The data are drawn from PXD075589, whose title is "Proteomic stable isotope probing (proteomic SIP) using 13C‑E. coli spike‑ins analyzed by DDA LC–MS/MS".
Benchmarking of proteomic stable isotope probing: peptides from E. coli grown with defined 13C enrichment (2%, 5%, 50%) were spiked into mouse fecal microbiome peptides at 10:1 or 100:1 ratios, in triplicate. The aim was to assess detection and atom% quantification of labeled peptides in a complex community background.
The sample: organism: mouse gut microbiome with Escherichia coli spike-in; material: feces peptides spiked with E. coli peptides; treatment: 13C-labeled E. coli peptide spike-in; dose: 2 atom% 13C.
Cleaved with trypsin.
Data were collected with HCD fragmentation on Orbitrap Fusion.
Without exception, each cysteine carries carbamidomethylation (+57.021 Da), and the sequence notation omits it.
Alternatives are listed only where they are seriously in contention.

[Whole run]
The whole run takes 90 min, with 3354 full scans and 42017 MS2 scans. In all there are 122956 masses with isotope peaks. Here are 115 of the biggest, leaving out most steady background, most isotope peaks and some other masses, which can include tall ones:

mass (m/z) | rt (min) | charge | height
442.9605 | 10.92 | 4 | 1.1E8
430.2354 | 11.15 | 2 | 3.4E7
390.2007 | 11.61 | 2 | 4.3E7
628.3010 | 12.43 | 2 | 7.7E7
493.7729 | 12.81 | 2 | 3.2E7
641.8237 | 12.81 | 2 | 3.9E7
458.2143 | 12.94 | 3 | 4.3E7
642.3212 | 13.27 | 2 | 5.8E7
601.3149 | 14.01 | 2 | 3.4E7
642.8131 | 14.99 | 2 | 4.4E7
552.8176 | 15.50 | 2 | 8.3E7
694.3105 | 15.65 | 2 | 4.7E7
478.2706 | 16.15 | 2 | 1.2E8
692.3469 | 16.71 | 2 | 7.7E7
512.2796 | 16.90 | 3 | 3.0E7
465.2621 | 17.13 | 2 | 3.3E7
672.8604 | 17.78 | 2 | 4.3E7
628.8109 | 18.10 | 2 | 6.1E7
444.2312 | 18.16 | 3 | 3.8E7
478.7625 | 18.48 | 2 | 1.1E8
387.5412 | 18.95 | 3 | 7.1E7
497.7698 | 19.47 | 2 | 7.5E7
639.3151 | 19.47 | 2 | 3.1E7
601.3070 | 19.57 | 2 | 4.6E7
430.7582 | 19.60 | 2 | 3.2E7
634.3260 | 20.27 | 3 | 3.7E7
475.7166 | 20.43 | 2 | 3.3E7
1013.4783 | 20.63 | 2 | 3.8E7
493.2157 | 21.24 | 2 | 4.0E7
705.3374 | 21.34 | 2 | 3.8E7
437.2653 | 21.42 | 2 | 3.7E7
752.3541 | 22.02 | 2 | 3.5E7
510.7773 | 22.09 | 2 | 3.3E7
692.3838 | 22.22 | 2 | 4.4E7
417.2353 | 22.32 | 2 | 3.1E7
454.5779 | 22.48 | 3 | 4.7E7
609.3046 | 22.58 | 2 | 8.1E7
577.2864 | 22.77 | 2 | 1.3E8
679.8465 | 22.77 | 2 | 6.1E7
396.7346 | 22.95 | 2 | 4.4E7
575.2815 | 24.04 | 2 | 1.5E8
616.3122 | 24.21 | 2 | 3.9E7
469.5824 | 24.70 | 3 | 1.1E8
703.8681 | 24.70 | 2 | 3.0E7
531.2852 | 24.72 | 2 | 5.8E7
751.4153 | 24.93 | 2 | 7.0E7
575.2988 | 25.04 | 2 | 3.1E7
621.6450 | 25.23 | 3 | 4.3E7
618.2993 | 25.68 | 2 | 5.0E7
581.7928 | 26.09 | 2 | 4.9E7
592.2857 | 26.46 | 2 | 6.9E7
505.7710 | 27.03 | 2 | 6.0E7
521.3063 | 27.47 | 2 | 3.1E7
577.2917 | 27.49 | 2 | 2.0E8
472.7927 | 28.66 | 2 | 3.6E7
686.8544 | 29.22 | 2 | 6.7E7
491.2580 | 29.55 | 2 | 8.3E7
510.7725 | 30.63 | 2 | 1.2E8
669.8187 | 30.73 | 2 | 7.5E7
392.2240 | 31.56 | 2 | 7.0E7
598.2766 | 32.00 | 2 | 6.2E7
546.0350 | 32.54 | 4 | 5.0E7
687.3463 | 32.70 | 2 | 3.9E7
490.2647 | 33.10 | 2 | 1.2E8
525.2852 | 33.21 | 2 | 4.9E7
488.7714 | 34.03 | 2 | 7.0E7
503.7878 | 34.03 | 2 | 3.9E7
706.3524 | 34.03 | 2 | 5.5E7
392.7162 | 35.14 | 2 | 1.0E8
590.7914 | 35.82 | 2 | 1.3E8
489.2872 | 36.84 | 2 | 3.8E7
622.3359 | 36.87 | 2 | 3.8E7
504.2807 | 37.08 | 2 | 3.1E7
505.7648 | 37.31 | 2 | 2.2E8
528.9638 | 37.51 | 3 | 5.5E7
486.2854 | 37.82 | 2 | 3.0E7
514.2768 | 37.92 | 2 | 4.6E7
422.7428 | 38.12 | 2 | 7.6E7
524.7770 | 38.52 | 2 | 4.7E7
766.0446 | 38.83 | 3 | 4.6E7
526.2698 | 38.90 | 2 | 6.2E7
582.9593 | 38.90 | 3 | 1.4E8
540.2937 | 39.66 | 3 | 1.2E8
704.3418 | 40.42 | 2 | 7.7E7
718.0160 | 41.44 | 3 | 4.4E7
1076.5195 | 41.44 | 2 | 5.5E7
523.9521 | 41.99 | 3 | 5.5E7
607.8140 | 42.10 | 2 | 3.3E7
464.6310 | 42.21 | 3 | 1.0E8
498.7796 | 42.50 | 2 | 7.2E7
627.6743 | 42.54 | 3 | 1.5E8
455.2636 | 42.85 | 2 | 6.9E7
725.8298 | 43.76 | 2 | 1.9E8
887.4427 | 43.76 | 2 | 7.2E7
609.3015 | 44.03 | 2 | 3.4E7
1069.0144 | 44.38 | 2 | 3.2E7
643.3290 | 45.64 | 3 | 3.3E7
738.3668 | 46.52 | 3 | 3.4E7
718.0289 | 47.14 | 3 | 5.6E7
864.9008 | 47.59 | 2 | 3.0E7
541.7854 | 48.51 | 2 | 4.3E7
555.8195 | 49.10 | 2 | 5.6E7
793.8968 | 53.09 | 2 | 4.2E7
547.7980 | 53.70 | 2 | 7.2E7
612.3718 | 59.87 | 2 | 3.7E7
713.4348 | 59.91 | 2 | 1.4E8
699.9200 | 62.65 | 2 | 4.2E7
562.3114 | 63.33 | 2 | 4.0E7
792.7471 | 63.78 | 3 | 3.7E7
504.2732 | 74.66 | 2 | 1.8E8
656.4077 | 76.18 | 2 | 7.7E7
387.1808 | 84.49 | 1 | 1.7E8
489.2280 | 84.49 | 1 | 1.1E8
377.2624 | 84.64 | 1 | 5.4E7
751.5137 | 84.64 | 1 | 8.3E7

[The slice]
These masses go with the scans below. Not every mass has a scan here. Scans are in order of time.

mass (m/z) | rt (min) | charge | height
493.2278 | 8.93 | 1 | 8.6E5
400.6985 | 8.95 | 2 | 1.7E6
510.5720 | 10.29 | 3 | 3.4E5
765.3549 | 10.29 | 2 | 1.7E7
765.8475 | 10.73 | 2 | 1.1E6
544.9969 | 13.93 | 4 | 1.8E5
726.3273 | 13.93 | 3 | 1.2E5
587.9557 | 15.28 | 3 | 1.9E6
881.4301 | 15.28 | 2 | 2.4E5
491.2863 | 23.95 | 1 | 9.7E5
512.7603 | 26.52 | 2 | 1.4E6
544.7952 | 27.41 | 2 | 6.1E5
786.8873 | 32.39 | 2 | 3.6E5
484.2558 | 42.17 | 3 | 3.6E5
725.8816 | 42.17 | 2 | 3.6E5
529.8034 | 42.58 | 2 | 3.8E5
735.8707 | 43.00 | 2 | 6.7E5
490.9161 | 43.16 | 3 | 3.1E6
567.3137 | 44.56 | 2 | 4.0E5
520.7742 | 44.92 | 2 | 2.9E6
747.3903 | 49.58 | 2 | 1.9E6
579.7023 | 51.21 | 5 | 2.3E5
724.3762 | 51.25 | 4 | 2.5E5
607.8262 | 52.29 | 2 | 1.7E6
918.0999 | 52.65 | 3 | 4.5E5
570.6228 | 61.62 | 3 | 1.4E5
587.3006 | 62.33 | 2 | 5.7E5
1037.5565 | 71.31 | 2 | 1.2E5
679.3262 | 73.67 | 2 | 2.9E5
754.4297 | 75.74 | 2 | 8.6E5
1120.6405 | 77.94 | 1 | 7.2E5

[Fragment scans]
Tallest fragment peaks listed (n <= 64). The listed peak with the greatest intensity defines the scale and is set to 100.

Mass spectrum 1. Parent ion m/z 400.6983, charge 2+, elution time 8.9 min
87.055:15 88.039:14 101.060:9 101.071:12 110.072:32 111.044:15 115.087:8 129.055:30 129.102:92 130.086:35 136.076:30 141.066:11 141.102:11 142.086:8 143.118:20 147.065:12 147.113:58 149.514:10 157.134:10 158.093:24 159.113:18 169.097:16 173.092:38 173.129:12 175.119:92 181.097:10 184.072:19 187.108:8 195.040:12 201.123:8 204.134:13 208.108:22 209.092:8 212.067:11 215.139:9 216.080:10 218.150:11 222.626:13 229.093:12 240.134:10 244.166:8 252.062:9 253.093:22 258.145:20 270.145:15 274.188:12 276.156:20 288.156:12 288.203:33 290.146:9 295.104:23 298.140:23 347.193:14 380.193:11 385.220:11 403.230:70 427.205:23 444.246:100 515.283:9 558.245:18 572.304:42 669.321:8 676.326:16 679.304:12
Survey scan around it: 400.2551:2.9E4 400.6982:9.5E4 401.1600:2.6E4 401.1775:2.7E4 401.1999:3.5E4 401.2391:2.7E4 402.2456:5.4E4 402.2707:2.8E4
Proposed sequence: NNGAPAEK (prob. 99%)
What each peak is: 444.246 (y4), 129.102 (y1-H2O), 147.113 (y1), 572.304 (y6), 130.086 (y1-NH3), 298.140 (internal-PAE), 258.145 (y5²⁺), 276.156 (y2), 87.055 (a1), 347.193 (y3), 222.626 (y4²⁺), 229.093 (b2), 212.067 (b2-NH3), 240.134 (internal-APA), 515.283 (y5), 669.321 (y7-NH3)

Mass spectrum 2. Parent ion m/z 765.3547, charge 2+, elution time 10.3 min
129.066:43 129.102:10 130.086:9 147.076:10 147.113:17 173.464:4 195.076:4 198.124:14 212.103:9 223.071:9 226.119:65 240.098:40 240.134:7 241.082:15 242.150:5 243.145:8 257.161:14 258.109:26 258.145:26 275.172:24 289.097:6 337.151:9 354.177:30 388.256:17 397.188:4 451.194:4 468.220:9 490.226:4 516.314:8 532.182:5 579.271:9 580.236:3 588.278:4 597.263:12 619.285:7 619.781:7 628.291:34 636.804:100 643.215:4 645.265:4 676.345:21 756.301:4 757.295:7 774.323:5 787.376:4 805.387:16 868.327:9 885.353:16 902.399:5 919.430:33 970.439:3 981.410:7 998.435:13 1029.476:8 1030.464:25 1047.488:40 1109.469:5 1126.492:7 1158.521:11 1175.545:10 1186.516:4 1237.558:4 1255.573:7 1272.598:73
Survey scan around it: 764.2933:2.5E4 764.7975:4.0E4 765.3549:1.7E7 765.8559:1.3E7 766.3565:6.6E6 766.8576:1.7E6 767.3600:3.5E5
Proposed sequence: EQPQQNECQIQK (prob. 99%)
What each peak is: 636.804 (y10²⁺), 1272.598 (y10), 226.119 (internal-QP), 240.098 (b2-H2O), 1047.488 (y8), 628.291 (y10-NH3²⁺), 919.430 (y7), 354.177 (internal-QPQ), 258.145 (y2-NH3), 258.109 (b2), 1030.464 (y8-NH3), 275.172 (y2), 676.345 (y5), 147.113 (y1), 388.256 (y3), 805.387 (y6), 241.082 (b2-NH3), 257.161 (y2-H2O), 198.124 (internal-QP-CO), 597.263 (internal-PQQNE), 1158.521 (y9-NH3), 1175.545 (y9), 129.102 (y1-H2O), 130.086 (y1-NH3), 468.220 (internal-PQQN), 579.271 (y9-H2O²⁺), 337.151 (b3-H2O), 1029.476 (y8-H2O), 516.314 (y4), 757.295 (internal-PQQNEC), 1255.573 (y10-NH3), 289.097 (internal-CQ), 532.182 (internal-QNEC), 242.150 (internal-QI), 902.399 (y7-NH3), 588.278 (y9²⁺), 787.376 (y6-H2O)

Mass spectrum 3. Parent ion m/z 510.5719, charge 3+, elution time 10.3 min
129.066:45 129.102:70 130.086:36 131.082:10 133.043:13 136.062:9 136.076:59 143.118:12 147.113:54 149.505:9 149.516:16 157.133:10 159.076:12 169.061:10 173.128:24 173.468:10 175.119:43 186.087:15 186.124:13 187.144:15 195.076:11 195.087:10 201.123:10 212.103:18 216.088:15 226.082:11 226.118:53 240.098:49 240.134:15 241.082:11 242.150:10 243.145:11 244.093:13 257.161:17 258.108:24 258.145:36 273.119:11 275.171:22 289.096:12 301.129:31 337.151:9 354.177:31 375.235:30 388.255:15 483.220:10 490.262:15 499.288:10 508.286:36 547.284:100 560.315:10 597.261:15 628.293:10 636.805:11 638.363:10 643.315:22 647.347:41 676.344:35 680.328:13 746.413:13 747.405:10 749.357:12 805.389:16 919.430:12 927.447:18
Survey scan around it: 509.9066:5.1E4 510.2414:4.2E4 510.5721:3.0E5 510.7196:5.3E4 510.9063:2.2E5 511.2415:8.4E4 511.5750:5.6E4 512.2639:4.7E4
The same neutral mass as scan 2, in a different charge state and at about the same time. The peaks in common include that scan's b2, y1, y2, y3, y5, y6, y7 and y10²⁺.
Proposed sequence: EQPQQNECQIQK (prob. 99%)
What each peak is: 129.102 (y1-H2O), 147.113 (y1), 240.098 (b2-H2O), 258.145 (y2-NH3), 130.086 (y1-NH3), 676.344 (y5), 354.177 (internal-QPQ), 258.108 (b2), 275.171 (y2), 257.161 (y2-H2O), 805.389 (y6), 597.261 (internal-PQQNE), 388.255 (y3), 133.043 (imm C(cam)), 919.430 (y7), 636.805 (y10²⁺), 241.082 (b2-NH3), 499.288 (y4-NH3), 628.293 (y10-NH3²⁺), 483.220 (b4), 337.151 (b3-H2O)

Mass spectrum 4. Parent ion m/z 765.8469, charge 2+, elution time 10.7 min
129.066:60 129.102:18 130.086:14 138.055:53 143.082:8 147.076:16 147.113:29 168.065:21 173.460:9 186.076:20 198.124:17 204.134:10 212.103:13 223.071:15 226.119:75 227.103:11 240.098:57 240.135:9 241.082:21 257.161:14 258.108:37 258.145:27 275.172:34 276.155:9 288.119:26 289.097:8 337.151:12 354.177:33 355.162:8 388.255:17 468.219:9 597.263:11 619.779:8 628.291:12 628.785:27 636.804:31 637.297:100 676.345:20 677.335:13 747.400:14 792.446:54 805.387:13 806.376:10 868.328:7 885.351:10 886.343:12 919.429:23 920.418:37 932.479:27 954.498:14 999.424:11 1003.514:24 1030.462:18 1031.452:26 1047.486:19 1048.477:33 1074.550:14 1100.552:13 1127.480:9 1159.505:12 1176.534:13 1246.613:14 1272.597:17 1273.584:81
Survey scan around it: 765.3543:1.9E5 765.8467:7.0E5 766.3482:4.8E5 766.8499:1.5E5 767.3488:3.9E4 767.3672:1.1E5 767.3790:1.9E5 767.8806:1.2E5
Against scan 2, this peptide measures about 0.98 Da heavier. Recurring here: scan 2's b2, y1, y2, y3, y5 and y6. Shifted by that mass, divided by the ion's charge: that scan's y7 to 920.418, y8 to 1048.477, y9 to 1176.534, y10 to 1273.584, y10²⁺ to 637.297.
Proposed sequence: EQPQQN(deam)ECQIQK (prob. 85%) or EQPQQNECQ(deam)IQK (prob. 5%) or EQPQQ(deam)NECQIQK (prob. 5%)
The site of the modification is ambiguous.
What each peak is for the first candidate: 637.297 (y10²⁺), 1273.584 (y10), 226.119 (internal-QP), 240.098 (b2-H2O), 258.108 (b2), 920.418 (y7), 275.172 (y2), 354.177 (internal-QPQ), 1048.477 (y8), 147.113 (y1), 258.145 (y2-NH3), 628.785 (y10-NH3²⁺), 1031.452 (y8-NH3), 241.082 (b2-NH3), 676.345 (y5), 1030.462 (y8-H2O), 129.102 (y1-H2O), 198.124 (internal-QP-CO), 388.255 (y3), 257.161 (y2-H2O), 130.086 (y1-NH3), 805.387 (y6), 1176.534 (y9), 337.151 (b3-H2O), 628.291 (y10-H2O²⁺), 1159.505 (y9-NH3), 355.162 (b3), 289.097 (internal-CQ)

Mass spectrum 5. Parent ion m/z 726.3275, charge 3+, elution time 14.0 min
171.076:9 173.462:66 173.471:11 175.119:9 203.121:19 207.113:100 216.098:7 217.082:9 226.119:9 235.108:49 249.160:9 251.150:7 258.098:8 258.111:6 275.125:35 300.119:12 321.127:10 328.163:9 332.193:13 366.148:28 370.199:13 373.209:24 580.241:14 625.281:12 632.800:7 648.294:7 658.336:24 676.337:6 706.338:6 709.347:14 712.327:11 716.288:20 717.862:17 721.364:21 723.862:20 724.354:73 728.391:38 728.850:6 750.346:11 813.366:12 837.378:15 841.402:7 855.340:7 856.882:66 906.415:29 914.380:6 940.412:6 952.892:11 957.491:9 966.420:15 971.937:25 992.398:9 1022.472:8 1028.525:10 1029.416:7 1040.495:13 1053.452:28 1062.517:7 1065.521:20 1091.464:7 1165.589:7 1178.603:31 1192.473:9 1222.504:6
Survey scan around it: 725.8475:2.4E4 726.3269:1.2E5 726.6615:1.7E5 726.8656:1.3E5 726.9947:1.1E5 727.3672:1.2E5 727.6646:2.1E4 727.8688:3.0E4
Proposed sequence: SFMVSCDNAHAVHPNHPEK (prob. 99%)
What each peak is: 207.113 (a2), 856.882 (y15²⁺), 235.108 (b2), 906.415 (y16²⁺), 366.148 (b3), 971.937 (y17²⁺), 373.209 (y3), 721.364 (y6), 813.366 (y14²⁺), 1028.525 (y9), 957.491 (y8), 1165.589 (y10), 841.402 (y7-NH3), 648.294 (y17³⁺)

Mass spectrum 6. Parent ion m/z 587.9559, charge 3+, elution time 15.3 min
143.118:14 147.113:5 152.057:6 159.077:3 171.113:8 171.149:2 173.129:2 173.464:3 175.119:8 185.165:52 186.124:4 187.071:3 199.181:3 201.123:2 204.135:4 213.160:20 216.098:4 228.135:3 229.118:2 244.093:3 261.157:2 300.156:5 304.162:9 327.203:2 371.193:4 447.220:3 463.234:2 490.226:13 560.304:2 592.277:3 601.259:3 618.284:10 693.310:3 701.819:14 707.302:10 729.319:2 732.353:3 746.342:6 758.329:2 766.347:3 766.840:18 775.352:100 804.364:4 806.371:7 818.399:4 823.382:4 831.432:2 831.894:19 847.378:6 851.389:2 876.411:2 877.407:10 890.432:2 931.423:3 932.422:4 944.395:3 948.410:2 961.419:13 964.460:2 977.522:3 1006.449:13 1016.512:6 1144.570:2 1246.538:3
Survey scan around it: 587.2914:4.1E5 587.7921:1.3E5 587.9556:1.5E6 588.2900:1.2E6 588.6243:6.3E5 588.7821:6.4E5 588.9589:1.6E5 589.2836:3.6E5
Proposed sequence: VLFGREEGQQQGEER (prob. 99%)
What each peak is: 775.352 (y13²⁺), 185.165 (a2), 213.160 (b2), 831.894 (y14²⁺), 766.840 (y13-NH3²⁺), 701.819 (y12²⁺), 490.226 (y4), 618.284 (y5), 304.162 (y2), 175.119 (y1), 746.342 (y6), 1016.512 (b9), 823.382 (y14-NH3²⁺), 932.422 (y8 13C), 931.423 (y8), 159.077 (internal-EG-CO), 187.071 (internal-EG), 601.259 (y5-NH3), 766.347 (y13-H2O²⁺), 693.310 (y12-NH3²⁺), 831.432 (b7), 729.319 (y6-NH3), 1144.570 (b10)

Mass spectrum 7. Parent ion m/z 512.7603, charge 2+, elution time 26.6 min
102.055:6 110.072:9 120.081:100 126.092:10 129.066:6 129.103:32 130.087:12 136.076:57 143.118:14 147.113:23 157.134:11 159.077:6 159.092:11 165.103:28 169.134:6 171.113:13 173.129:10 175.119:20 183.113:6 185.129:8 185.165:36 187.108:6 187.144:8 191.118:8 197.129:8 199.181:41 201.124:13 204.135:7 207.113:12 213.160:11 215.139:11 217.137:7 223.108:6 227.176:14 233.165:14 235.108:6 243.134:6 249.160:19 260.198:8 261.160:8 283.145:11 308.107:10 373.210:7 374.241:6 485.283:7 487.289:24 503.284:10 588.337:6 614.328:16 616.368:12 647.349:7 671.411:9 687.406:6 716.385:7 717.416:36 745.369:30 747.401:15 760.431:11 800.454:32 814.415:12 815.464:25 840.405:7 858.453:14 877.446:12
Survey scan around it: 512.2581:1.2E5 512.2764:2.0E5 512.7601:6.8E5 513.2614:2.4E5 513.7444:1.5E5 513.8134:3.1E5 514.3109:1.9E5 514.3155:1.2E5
Proposed sequence: FCTIENIK (prob. 99%)
What each peak is: 120.081 (imm F), 717.416 (y6), 129.103 (y1-H2O), 147.113 (y1), 130.087 (y1-NH3), 877.446 (y7), 616.368 (y5), 308.107 (b2), 503.284 (y4), 260.198 (y2), 102.055 (imm E), 374.241 (y3)

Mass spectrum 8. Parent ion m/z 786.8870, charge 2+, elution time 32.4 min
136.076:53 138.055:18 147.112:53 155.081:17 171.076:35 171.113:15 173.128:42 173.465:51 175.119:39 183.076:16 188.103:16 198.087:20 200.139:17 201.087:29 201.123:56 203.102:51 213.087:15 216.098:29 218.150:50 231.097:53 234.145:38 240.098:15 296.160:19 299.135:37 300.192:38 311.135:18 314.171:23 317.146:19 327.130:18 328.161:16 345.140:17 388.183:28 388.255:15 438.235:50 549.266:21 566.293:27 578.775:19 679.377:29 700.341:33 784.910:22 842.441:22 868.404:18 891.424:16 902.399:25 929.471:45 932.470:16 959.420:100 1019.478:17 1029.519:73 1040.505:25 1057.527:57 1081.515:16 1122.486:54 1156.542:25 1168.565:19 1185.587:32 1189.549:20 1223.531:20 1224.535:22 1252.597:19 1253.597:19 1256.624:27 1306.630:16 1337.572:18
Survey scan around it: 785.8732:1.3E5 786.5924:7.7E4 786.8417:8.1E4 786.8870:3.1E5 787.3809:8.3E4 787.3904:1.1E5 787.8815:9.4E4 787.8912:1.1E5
Proposed sequence: STQAQQSYLQGFSK (prob. 99%)
What each peak is: 1057.527 (y9), 147.112 (y1), 136.076 (imm Y), 438.235 (y4), 929.471 (y8), 234.145 (y2), 299.135 (b3-H2O), 171.076 (b2-H2O), 1185.587 (y10), 679.377 (y6), 388.183 (b4), 566.293 (y5), 1256.624 (y11), 1040.505 (y9-NH3), 842.441 (y7), 549.266 (y5-NH3), 317.146 (b3), 1168.565 (y10-NH3), 328.161 (internal-QAQ)

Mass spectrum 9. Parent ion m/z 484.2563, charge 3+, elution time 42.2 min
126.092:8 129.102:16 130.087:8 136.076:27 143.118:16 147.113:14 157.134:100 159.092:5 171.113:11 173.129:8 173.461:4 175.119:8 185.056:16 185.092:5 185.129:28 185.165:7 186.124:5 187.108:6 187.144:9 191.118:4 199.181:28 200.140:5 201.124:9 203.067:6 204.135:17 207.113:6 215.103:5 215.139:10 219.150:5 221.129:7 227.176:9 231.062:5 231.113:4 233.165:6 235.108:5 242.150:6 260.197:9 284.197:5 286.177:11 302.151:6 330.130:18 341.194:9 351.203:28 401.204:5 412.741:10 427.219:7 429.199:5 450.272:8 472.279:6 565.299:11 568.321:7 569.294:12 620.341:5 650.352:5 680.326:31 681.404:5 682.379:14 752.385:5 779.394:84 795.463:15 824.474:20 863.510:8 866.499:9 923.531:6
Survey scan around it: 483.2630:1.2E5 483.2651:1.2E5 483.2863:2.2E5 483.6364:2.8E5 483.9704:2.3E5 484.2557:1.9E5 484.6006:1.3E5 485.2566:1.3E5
Proposed sequence: DDPSIEIINIHGK (prob. 90%)
What each peak is: 204.135 (y2), 129.102 (y1-H2O), 147.113 (y1), 341.194 (y3), 130.087 (y1-NH3), 568.321 (y5), 203.067 (a2), 187.108 (y2-NH3), 923.531 (y8), 681.404 (y6), 231.062 (b2), 186.124 (y2-H2O)

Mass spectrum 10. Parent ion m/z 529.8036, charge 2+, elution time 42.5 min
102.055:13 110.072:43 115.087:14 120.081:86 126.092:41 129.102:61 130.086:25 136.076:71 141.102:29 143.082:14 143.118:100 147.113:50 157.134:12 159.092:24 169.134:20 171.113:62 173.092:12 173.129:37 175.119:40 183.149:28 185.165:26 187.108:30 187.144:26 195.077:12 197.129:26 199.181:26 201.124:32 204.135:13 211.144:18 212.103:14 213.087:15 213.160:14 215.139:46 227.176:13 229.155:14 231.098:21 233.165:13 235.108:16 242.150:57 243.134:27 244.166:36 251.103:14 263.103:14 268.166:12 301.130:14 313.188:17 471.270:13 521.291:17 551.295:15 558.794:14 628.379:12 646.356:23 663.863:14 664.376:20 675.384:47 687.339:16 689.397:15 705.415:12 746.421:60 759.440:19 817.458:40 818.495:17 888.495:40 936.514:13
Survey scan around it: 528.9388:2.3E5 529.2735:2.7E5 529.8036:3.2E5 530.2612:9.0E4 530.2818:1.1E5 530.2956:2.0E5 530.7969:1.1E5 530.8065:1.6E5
Proposed sequence: GLAAAGLNFPK (prob. 99%)
What each peak is: 143.118 (a2), 120.081 (imm F), 171.113 (b2), 129.102 (y1-H2O), 746.421 (y7), 242.150 (b3), 147.113 (y1), 675.384 (y6), 817.458 (y8), 888.495 (y9), 244.166 (y2), 130.086 (y1-NH3), 313.188 (b4), 521.291 (parent-NH3²⁺)

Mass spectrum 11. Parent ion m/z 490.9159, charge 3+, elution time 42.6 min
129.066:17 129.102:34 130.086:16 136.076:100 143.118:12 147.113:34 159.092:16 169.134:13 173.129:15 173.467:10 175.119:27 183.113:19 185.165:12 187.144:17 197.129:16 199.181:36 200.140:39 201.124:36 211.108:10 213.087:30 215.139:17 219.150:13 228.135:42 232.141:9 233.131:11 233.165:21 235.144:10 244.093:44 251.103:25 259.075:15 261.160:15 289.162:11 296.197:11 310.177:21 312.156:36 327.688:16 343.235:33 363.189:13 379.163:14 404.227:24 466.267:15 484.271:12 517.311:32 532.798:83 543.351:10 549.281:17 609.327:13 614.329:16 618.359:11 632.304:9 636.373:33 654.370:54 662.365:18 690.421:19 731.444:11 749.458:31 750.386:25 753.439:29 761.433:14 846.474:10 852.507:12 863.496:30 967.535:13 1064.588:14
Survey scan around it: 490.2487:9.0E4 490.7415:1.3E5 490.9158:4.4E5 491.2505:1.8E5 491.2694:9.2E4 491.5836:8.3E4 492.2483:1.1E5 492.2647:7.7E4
Proposed sequence: AGDYPDVVHLATGR (prob. 99%)
What each peak is: 136.076 (imm Y), 532.798 (y10²⁺), 654.370 (y6), 244.093 (b3), 312.156 (internal-PDV), 517.311 (y5), 753.439 (y7), 175.119 (y1), 404.227 (y4), 129.066 (b2), 327.688 (y6²⁺), 614.329 (y11²⁺), 1064.588 (y10), 967.535 (y9), 484.271 (y9²⁺), 852.507 (y8), 232.141 (y2)

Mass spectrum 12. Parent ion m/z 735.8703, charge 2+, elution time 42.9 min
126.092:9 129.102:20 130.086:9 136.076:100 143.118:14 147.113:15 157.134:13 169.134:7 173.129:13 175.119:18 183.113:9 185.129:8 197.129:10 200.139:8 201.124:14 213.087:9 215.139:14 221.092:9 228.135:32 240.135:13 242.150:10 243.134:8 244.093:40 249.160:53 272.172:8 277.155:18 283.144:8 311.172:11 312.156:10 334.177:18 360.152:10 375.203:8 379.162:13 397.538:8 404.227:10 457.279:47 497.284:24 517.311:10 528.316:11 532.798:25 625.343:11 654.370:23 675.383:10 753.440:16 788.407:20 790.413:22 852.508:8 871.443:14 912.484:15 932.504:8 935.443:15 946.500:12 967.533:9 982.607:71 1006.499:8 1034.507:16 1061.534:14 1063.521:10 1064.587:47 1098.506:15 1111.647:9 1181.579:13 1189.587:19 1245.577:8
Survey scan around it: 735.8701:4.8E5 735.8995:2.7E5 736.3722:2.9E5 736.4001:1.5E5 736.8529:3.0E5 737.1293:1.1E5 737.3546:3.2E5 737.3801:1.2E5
Same neutral mass as scan 11, at another charge and at about the same time. Recurring here: scan 11's y4, y5, y6, y7, y8, y9, y10 and y10²⁺.
Proposed sequence: AGDYPDVVHLATGR (prob. 99%)
What each peak is: 136.076 (imm Y), 1064.587 (y10), 244.093 (b3), 532.798 (y10²⁺), 654.370 (y6), 175.119 (y1), 753.440 (y7), 517.311 (y5), 312.156 (internal-PDV), 404.227 (y4), 967.533 (y9), 852.508 (y8)

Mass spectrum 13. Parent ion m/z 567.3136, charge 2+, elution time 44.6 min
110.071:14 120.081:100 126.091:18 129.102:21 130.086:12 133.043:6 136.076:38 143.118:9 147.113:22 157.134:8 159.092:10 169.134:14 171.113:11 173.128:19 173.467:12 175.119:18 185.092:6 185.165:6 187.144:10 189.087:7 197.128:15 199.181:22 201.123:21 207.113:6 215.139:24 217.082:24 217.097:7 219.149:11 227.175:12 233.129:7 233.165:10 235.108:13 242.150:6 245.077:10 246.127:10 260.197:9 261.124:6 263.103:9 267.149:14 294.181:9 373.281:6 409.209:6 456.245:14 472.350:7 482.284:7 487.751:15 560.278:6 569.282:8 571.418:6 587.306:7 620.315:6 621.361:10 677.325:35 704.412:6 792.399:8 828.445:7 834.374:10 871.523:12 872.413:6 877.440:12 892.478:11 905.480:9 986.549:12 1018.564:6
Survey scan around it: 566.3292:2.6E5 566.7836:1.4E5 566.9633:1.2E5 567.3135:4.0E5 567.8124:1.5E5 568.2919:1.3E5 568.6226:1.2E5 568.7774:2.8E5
Proposed sequence: FDDNAVVLIK (prob. 99%)
What each peak is: 120.081 (imm F), 147.113 (y1), 129.102 (y1-H2O), 235.108 (a2), 130.086 (y1-NH3), 871.523 (y8), 986.549 (y9), 260.197 (y2), 263.103 (b2), 472.350 (y4), 373.281 (y3), 571.418 (y5)

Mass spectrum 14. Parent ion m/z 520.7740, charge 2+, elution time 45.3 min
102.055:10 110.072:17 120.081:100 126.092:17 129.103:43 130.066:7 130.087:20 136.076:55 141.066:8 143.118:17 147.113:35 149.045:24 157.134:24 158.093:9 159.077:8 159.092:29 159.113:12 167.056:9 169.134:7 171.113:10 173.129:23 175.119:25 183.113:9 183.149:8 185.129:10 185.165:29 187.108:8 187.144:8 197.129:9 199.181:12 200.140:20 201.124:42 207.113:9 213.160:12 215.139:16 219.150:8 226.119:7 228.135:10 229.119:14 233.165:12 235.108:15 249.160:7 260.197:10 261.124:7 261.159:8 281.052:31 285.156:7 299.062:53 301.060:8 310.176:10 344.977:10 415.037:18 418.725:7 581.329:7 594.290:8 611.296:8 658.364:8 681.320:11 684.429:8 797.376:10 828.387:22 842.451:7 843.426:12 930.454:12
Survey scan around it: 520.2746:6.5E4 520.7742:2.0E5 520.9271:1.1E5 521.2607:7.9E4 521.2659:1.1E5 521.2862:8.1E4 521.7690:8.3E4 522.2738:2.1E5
Proposed sequence: VLFSADGFGK (prob. 90%)
What each peak is: 120.081 (imm F), 129.103 (y1-H2O), 147.113 (y1), 185.165 (a2), 828.387 (y8), 130.087 (y1-NH3), 213.160 (b2), 681.320 (y7), 187.108 (y2-NH3), 594.290 (y6)

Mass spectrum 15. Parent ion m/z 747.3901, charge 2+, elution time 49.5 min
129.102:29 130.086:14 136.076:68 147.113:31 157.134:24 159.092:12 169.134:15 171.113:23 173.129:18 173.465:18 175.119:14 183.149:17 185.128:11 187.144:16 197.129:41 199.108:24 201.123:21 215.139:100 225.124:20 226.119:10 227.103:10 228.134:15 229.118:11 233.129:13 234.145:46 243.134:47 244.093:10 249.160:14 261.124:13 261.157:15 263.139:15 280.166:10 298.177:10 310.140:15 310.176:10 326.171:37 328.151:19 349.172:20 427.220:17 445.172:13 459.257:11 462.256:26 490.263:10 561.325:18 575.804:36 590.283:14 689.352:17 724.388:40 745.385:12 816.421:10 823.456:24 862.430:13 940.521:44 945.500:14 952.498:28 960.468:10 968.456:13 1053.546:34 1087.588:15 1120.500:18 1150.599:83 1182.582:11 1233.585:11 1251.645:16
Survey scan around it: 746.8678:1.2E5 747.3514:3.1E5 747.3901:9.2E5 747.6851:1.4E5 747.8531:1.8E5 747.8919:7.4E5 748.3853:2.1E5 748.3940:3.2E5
Proposed sequence: ELTPTEVYVLDSK (prob. 99%)
What each peak is: 215.139 (a2), 1150.599 (y10), 136.076 (imm Y), 243.134 (b2), 234.145 (y2), 724.388 (y6), 326.171 (b3-H2O), 575.804 (y10²⁺), 1053.546 (y9), 147.113 (y1), 129.102 (y1-H2O), 952.498 (y8), 462.256 (y4), 199.108 (internal-TP), 823.456 (y7), 171.113 (internal-TP-CO), 201.123 (internal-EV-CO), 225.124 (b2-H2O), 349.172 (y3), 328.151 (internal-PTE), 561.325 (y5), 689.352 (internal-PTEVYV), 427.220 (internal-PTEV), 1251.645 (y11), 263.139 (internal-VY), 310.140 (internal-PTE-H2O), 130.086 (y1-NH3), 590.283 (internal-PTEVY), 229.118 (internal-EV)

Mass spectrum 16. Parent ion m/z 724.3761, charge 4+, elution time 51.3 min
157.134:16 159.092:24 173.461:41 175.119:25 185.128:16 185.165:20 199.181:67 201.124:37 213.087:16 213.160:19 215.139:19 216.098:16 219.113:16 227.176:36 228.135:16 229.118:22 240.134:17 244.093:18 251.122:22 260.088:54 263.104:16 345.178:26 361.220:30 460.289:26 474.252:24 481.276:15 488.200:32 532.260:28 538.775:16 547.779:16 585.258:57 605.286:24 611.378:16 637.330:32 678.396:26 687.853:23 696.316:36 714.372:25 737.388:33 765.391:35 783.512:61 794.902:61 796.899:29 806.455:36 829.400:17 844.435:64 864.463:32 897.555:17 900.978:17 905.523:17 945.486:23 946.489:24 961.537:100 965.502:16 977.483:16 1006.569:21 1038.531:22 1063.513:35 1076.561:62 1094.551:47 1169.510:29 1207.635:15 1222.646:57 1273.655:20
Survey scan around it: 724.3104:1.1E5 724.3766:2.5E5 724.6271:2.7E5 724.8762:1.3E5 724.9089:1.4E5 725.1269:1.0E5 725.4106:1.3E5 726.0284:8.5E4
Proposed sequence: TVHGAGIEVTEIVDVTPLPHN(deam)GCRPPK (prob. 98%)
What each peak is: 844.435 (y15²⁺), 794.902 (y14²⁺), 1094.551 (b11), 201.124 (b2), 1063.513 (y9), 765.391 (b8), 737.388 (y13²⁺), 637.330 (y11²⁺), 864.463 (b9), 532.260 (y9²⁺), 714.372 (y6), 474.252 (b10-H2O²⁺), 687.853 (y12²⁺), 1273.655 (y11), 900.978 (y16²⁺), 829.400 (y7), 965.502 (b10), 538.775 (b11-H2O²⁺), 547.779 (b11²⁺), 1207.635 (b12)

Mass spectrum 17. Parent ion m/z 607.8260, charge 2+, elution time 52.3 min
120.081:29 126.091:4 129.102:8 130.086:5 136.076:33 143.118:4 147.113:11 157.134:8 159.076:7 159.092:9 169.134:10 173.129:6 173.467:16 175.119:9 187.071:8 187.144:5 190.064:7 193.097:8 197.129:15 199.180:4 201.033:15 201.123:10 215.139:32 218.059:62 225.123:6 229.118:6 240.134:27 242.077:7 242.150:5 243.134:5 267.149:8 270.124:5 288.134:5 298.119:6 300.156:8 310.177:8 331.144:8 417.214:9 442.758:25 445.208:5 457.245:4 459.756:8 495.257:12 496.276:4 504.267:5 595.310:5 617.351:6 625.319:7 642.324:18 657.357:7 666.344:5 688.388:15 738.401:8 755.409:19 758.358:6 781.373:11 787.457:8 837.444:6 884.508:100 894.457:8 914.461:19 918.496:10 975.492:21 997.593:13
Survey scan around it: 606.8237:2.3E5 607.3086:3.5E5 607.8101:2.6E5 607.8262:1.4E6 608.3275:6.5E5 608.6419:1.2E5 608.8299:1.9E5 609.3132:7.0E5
Proposed sequence: GCLPVALEDLK (prob. 99%)
What each peak is: 884.508 (y8), 218.059 (b2), 442.758 (y8²⁺), 688.388 (y6), 997.593 (y9), 147.113 (y1), 129.102 (y1-H2O), 787.457 (y7), 331.144 (b3), 625.319 (internal-PVALED), 190.064 (a2), 617.351 (y5), 130.086 (y1-NH3), 504.267 (y4)

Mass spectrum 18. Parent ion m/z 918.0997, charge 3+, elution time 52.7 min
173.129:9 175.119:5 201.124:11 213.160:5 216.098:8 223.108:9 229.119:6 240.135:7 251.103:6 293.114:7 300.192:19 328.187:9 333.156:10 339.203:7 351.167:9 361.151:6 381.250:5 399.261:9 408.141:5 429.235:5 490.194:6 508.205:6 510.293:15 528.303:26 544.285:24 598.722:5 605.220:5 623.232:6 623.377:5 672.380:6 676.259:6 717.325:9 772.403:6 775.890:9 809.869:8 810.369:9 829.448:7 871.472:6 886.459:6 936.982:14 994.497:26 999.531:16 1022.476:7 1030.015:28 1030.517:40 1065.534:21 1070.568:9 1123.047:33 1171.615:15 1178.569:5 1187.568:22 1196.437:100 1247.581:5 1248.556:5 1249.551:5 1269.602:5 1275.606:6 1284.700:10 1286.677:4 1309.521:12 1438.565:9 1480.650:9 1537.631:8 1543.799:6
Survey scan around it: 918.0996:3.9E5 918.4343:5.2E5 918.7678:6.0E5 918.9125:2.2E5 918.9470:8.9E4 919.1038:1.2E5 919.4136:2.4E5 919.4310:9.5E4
Proposed sequence: AGSYEDAADTDICVLTAGAAQKPGQSR (prob. 99%)
What each peak is: 1030.517 (y20²⁺ 13C), 1123.047 (y22²⁺), 1030.015 (y20²⁺), 994.497 (y19²⁺), 544.285 (y5), 1187.568 (y23²⁺), 1065.534 (y21²⁺), 999.531 (y10), 1171.615 (y12), 936.982 (y18²⁺), 1284.700 (y13), 1070.568 (y11), 223.108 (internal-SY-CO), 216.098 (b3), 293.114 (internal-YE), 623.232 (b6), 251.103 (internal-SY), 229.119 (internal-DI), 490.194 (b5-H2O), 1543.799 (y15), 676.259 (b7-H2O), 508.205 (b5), 361.151 (b4-H2O), 772.403 (y15²⁺), 672.380 (y6), 871.472 (y8), 886.459 (y17²⁺), 175.119 (y1), 605.220 (b6-H2O), 408.141 (internal-YED), 213.160 (internal-VL), 1178.569 (y23-H2O²⁺)
Likely also present: SIVVEIPEVDCECCK (2+), giving 201.124 (b2), 300.192 (b3), 399.261 (b4), 528.303 (b5), 1196.437 (y9), 1309.521 (y10), 1438.565 (y11), 1537.631 (y12)

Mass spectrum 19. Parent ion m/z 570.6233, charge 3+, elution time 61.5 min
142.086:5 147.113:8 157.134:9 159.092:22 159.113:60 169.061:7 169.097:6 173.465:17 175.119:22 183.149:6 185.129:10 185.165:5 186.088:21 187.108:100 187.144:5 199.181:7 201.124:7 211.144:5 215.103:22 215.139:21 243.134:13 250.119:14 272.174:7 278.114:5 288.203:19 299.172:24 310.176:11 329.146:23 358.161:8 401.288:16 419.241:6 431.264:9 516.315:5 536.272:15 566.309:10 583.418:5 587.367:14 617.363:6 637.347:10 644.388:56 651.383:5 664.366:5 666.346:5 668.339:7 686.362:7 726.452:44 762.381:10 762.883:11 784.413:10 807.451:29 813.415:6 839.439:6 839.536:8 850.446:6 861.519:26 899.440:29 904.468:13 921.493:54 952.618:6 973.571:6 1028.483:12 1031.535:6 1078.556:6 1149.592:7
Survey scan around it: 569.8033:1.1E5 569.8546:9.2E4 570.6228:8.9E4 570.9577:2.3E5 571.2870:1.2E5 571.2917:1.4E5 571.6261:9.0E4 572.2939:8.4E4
Proposed sequence: SVTSWADLWKPEYK (prob. 99%)
What each peak is: 187.108 (b2), 159.113 (a2), 159.092 (imm W), 536.272 (y4), 1028.483 (b9-H2O), 762.883 (y12²⁺ 13C), 310.176 (y2), 762.381 (y12²⁺), 147.113 (y1), 668.339 (y10²⁺), 1149.592 (y9), 850.446 (y6), 1078.556 (y8), 169.097 (b2-H2O), 664.366 (y5)

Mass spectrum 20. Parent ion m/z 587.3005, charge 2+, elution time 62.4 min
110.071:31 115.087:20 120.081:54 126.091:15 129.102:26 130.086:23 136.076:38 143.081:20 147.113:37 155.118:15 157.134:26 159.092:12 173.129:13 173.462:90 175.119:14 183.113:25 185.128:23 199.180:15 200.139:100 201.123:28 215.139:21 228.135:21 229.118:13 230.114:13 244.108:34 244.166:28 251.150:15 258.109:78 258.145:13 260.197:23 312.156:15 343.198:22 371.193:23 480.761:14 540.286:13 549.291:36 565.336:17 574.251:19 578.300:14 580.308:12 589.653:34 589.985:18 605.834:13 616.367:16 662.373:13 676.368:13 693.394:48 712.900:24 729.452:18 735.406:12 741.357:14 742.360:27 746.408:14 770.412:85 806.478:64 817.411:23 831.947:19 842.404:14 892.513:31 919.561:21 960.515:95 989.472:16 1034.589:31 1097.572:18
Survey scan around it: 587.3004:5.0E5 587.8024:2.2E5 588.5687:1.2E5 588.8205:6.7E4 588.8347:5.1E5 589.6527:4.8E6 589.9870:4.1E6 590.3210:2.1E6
Proposed sequence: LAFTFDAFNK (prob. 85%)
What each peak is: 120.081 (imm F), 147.113 (y1), 129.102 (y1-H2O), 157.134 (a2), 130.086 (y1-NH3), 185.128 (b2), 989.472 (y8), 842.404 (y7), 741.357 (y6), 578.300 (parent-H2O²⁺), 580.308 (b5)

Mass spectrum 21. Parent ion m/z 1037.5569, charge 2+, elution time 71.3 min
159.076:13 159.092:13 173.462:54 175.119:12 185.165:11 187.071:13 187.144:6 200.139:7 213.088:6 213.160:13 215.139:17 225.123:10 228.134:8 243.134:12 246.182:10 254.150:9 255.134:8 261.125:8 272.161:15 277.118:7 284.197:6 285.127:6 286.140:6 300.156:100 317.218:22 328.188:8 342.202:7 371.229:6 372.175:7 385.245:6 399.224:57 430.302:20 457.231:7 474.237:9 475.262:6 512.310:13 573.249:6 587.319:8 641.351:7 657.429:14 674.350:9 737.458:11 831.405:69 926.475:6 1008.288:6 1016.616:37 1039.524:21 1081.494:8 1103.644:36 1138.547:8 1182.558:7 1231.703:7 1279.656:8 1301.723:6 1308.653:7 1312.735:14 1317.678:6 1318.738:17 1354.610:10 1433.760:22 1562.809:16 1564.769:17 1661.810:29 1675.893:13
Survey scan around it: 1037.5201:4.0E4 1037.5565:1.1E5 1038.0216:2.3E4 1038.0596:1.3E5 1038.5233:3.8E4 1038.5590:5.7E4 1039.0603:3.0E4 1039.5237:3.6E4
Proposed sequence: DAIVLEDSQSPYVNIIAVK (prob. 99%)
What each peak is: 300.156 (b3), 399.224 (b4), 1016.616 (y9), 1103.644 (y10), 317.218 (y3), 1433.760 (y13), 430.302 (y4), 1318.738 (y12), 215.139 (internal-LE-CO), 1562.809 (y14), 272.161 (a3), 657.429 (y6), 213.160 (internal-IV), 187.071 (b2), 1675.893 (y15), 159.076 (a2), 512.310 (b5), 243.134 (internal-LE), 185.165 (internal-IV-CO), 246.182 (y2), 225.123 (internal-LE-H2O), 474.237 (internal-PYVN), 587.319 (internal-PYVNI), 228.134 (internal-NI), 261.125 (internal-PY), 457.231 (internal-VLED), 1231.703 (y11), 342.202 (internal-VLE), 641.351 (b6), 200.139 (internal-NI-CO), 371.229 (a4), 284.197 (internal-AIV)

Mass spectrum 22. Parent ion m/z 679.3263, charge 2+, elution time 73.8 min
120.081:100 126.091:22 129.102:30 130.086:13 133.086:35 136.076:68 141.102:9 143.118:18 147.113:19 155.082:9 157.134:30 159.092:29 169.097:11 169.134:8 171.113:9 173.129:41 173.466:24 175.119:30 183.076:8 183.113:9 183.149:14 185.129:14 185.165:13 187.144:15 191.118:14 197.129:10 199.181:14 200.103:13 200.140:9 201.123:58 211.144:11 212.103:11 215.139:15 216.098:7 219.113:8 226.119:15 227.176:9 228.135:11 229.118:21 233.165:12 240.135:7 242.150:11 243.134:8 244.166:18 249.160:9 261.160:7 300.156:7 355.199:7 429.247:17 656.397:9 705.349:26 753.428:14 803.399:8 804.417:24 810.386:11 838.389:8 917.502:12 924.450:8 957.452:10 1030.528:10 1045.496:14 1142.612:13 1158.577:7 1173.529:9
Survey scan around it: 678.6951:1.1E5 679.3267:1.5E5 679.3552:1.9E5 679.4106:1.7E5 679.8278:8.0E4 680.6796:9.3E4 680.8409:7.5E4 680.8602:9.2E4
Proposed sequence: ALTDFMVEFER (prob. 55%)
What each peak is: 120.081 (imm F), 157.134 (a2), 175.119 (y1), 185.129 (b2), 810.386 (y6), 957.452 (y7), 1173.529 (y9)

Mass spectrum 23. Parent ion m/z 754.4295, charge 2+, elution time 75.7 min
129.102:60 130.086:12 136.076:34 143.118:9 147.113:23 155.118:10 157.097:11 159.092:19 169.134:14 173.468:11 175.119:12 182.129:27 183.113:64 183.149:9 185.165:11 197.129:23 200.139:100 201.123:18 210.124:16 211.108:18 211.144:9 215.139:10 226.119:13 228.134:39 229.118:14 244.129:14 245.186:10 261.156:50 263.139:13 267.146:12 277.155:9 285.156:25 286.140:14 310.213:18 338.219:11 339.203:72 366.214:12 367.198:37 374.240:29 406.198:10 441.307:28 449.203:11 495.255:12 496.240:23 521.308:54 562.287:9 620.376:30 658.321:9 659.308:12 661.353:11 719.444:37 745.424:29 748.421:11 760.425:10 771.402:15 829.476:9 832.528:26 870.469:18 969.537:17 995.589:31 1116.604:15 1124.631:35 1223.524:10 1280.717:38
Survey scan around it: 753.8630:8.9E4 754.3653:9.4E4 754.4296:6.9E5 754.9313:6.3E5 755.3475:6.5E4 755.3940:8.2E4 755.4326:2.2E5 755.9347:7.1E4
Proposed sequence: QVGVQ(deam)YIVVFLNK (prob. 99%)
What each peak is: 200.139 (a2), 129.102 (y1-H2O), 521.308 (y4), 261.156 (y2), 228.134 (b2), 1280.717 (y11), 367.198 (b4-NH3), 719.444 (y6), 1124.631 (y9), 136.076 (imm Y), 995.589 (y8), 620.376 (y5), 374.240 (y3), 745.424 (parent-H2O²⁺), 832.528 (y7), 285.156 (b3), 147.113 (y1), 496.240 (b5-NH3), 870.469 (b8-H2O), 211.108 (b2-NH3), 201.123 (internal-VQ(deam)-CO), 969.537 (b9-H2O), 210.124 (b2-H2O), 771.402 (b7-H2O), 1116.604 (b10-H2O), 286.140 (internal-GVQ(deam)), 244.129 (y2-NH3), 229.118 (internal-VQ(deam)), 267.146 (b3-H2O), 659.308 (b6-NH3), 495.255 (b5-H2O), 366.214 (b4-H2O), 130.086 (y1-NH3), 157.097 (internal-VG), 449.203 (internal-GVQ(deam)Y), 406.198 (internal-Q(deam)YI), 658.321 (b6-H2O), 277.155 (internal-YI)

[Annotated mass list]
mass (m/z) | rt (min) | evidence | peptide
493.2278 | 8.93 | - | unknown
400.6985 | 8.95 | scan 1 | NNGAPAEK
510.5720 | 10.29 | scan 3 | EQPQQNECQIQK
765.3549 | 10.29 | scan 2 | EQPQQNECQIQK
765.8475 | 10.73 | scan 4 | EQPQQN(deam)ECQIQK (site uncertain)
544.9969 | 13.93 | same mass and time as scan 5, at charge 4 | SFMVSCDNAHAVHPNHPEK
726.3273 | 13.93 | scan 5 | SFMVSCDNAHAVHPNHPEK
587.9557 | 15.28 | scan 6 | VLFGREEGQQQGEER
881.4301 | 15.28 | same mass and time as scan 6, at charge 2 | VLFGREEGQQQGEER
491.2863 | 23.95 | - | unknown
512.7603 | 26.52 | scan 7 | FCTIENIK
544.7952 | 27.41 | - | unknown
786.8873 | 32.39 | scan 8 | STQAQQSYLQGFSK
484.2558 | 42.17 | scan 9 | DDPSIEIINIHGK
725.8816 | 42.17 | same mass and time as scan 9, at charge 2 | DDPSIEIINIHGK
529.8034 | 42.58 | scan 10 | GLAAAGLNFPK
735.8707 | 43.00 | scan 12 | AGDYPDVVHLATGR
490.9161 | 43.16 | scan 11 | AGDYPDVVHLATGR
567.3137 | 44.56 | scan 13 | FDDNAVVLIK
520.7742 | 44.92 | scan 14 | VLFSADGFGK
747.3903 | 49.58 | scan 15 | ELTPTEVYVLDSK
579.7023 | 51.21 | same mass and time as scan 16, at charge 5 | TVHGAGIEVTEIVDVTPLPHN(deam)GCRPPK
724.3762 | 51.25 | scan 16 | TVHGAGIEVTEIVDVTPLPHN(deam)GCRPPK
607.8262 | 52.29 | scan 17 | GCLPVALEDLK
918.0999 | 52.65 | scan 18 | AGSYEDAADTDICVLTAGAAQKPGQSR
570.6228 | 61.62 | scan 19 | SVTSWADLWKPEYK
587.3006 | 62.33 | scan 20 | LAFTFDAFNK
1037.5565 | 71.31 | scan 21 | DAIVLEDSQSPYVNIIAVK
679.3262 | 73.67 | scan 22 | ALTDFMVEFER (uncertain)
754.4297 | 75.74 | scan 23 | QVGVQ(deam)YIVVFLNK
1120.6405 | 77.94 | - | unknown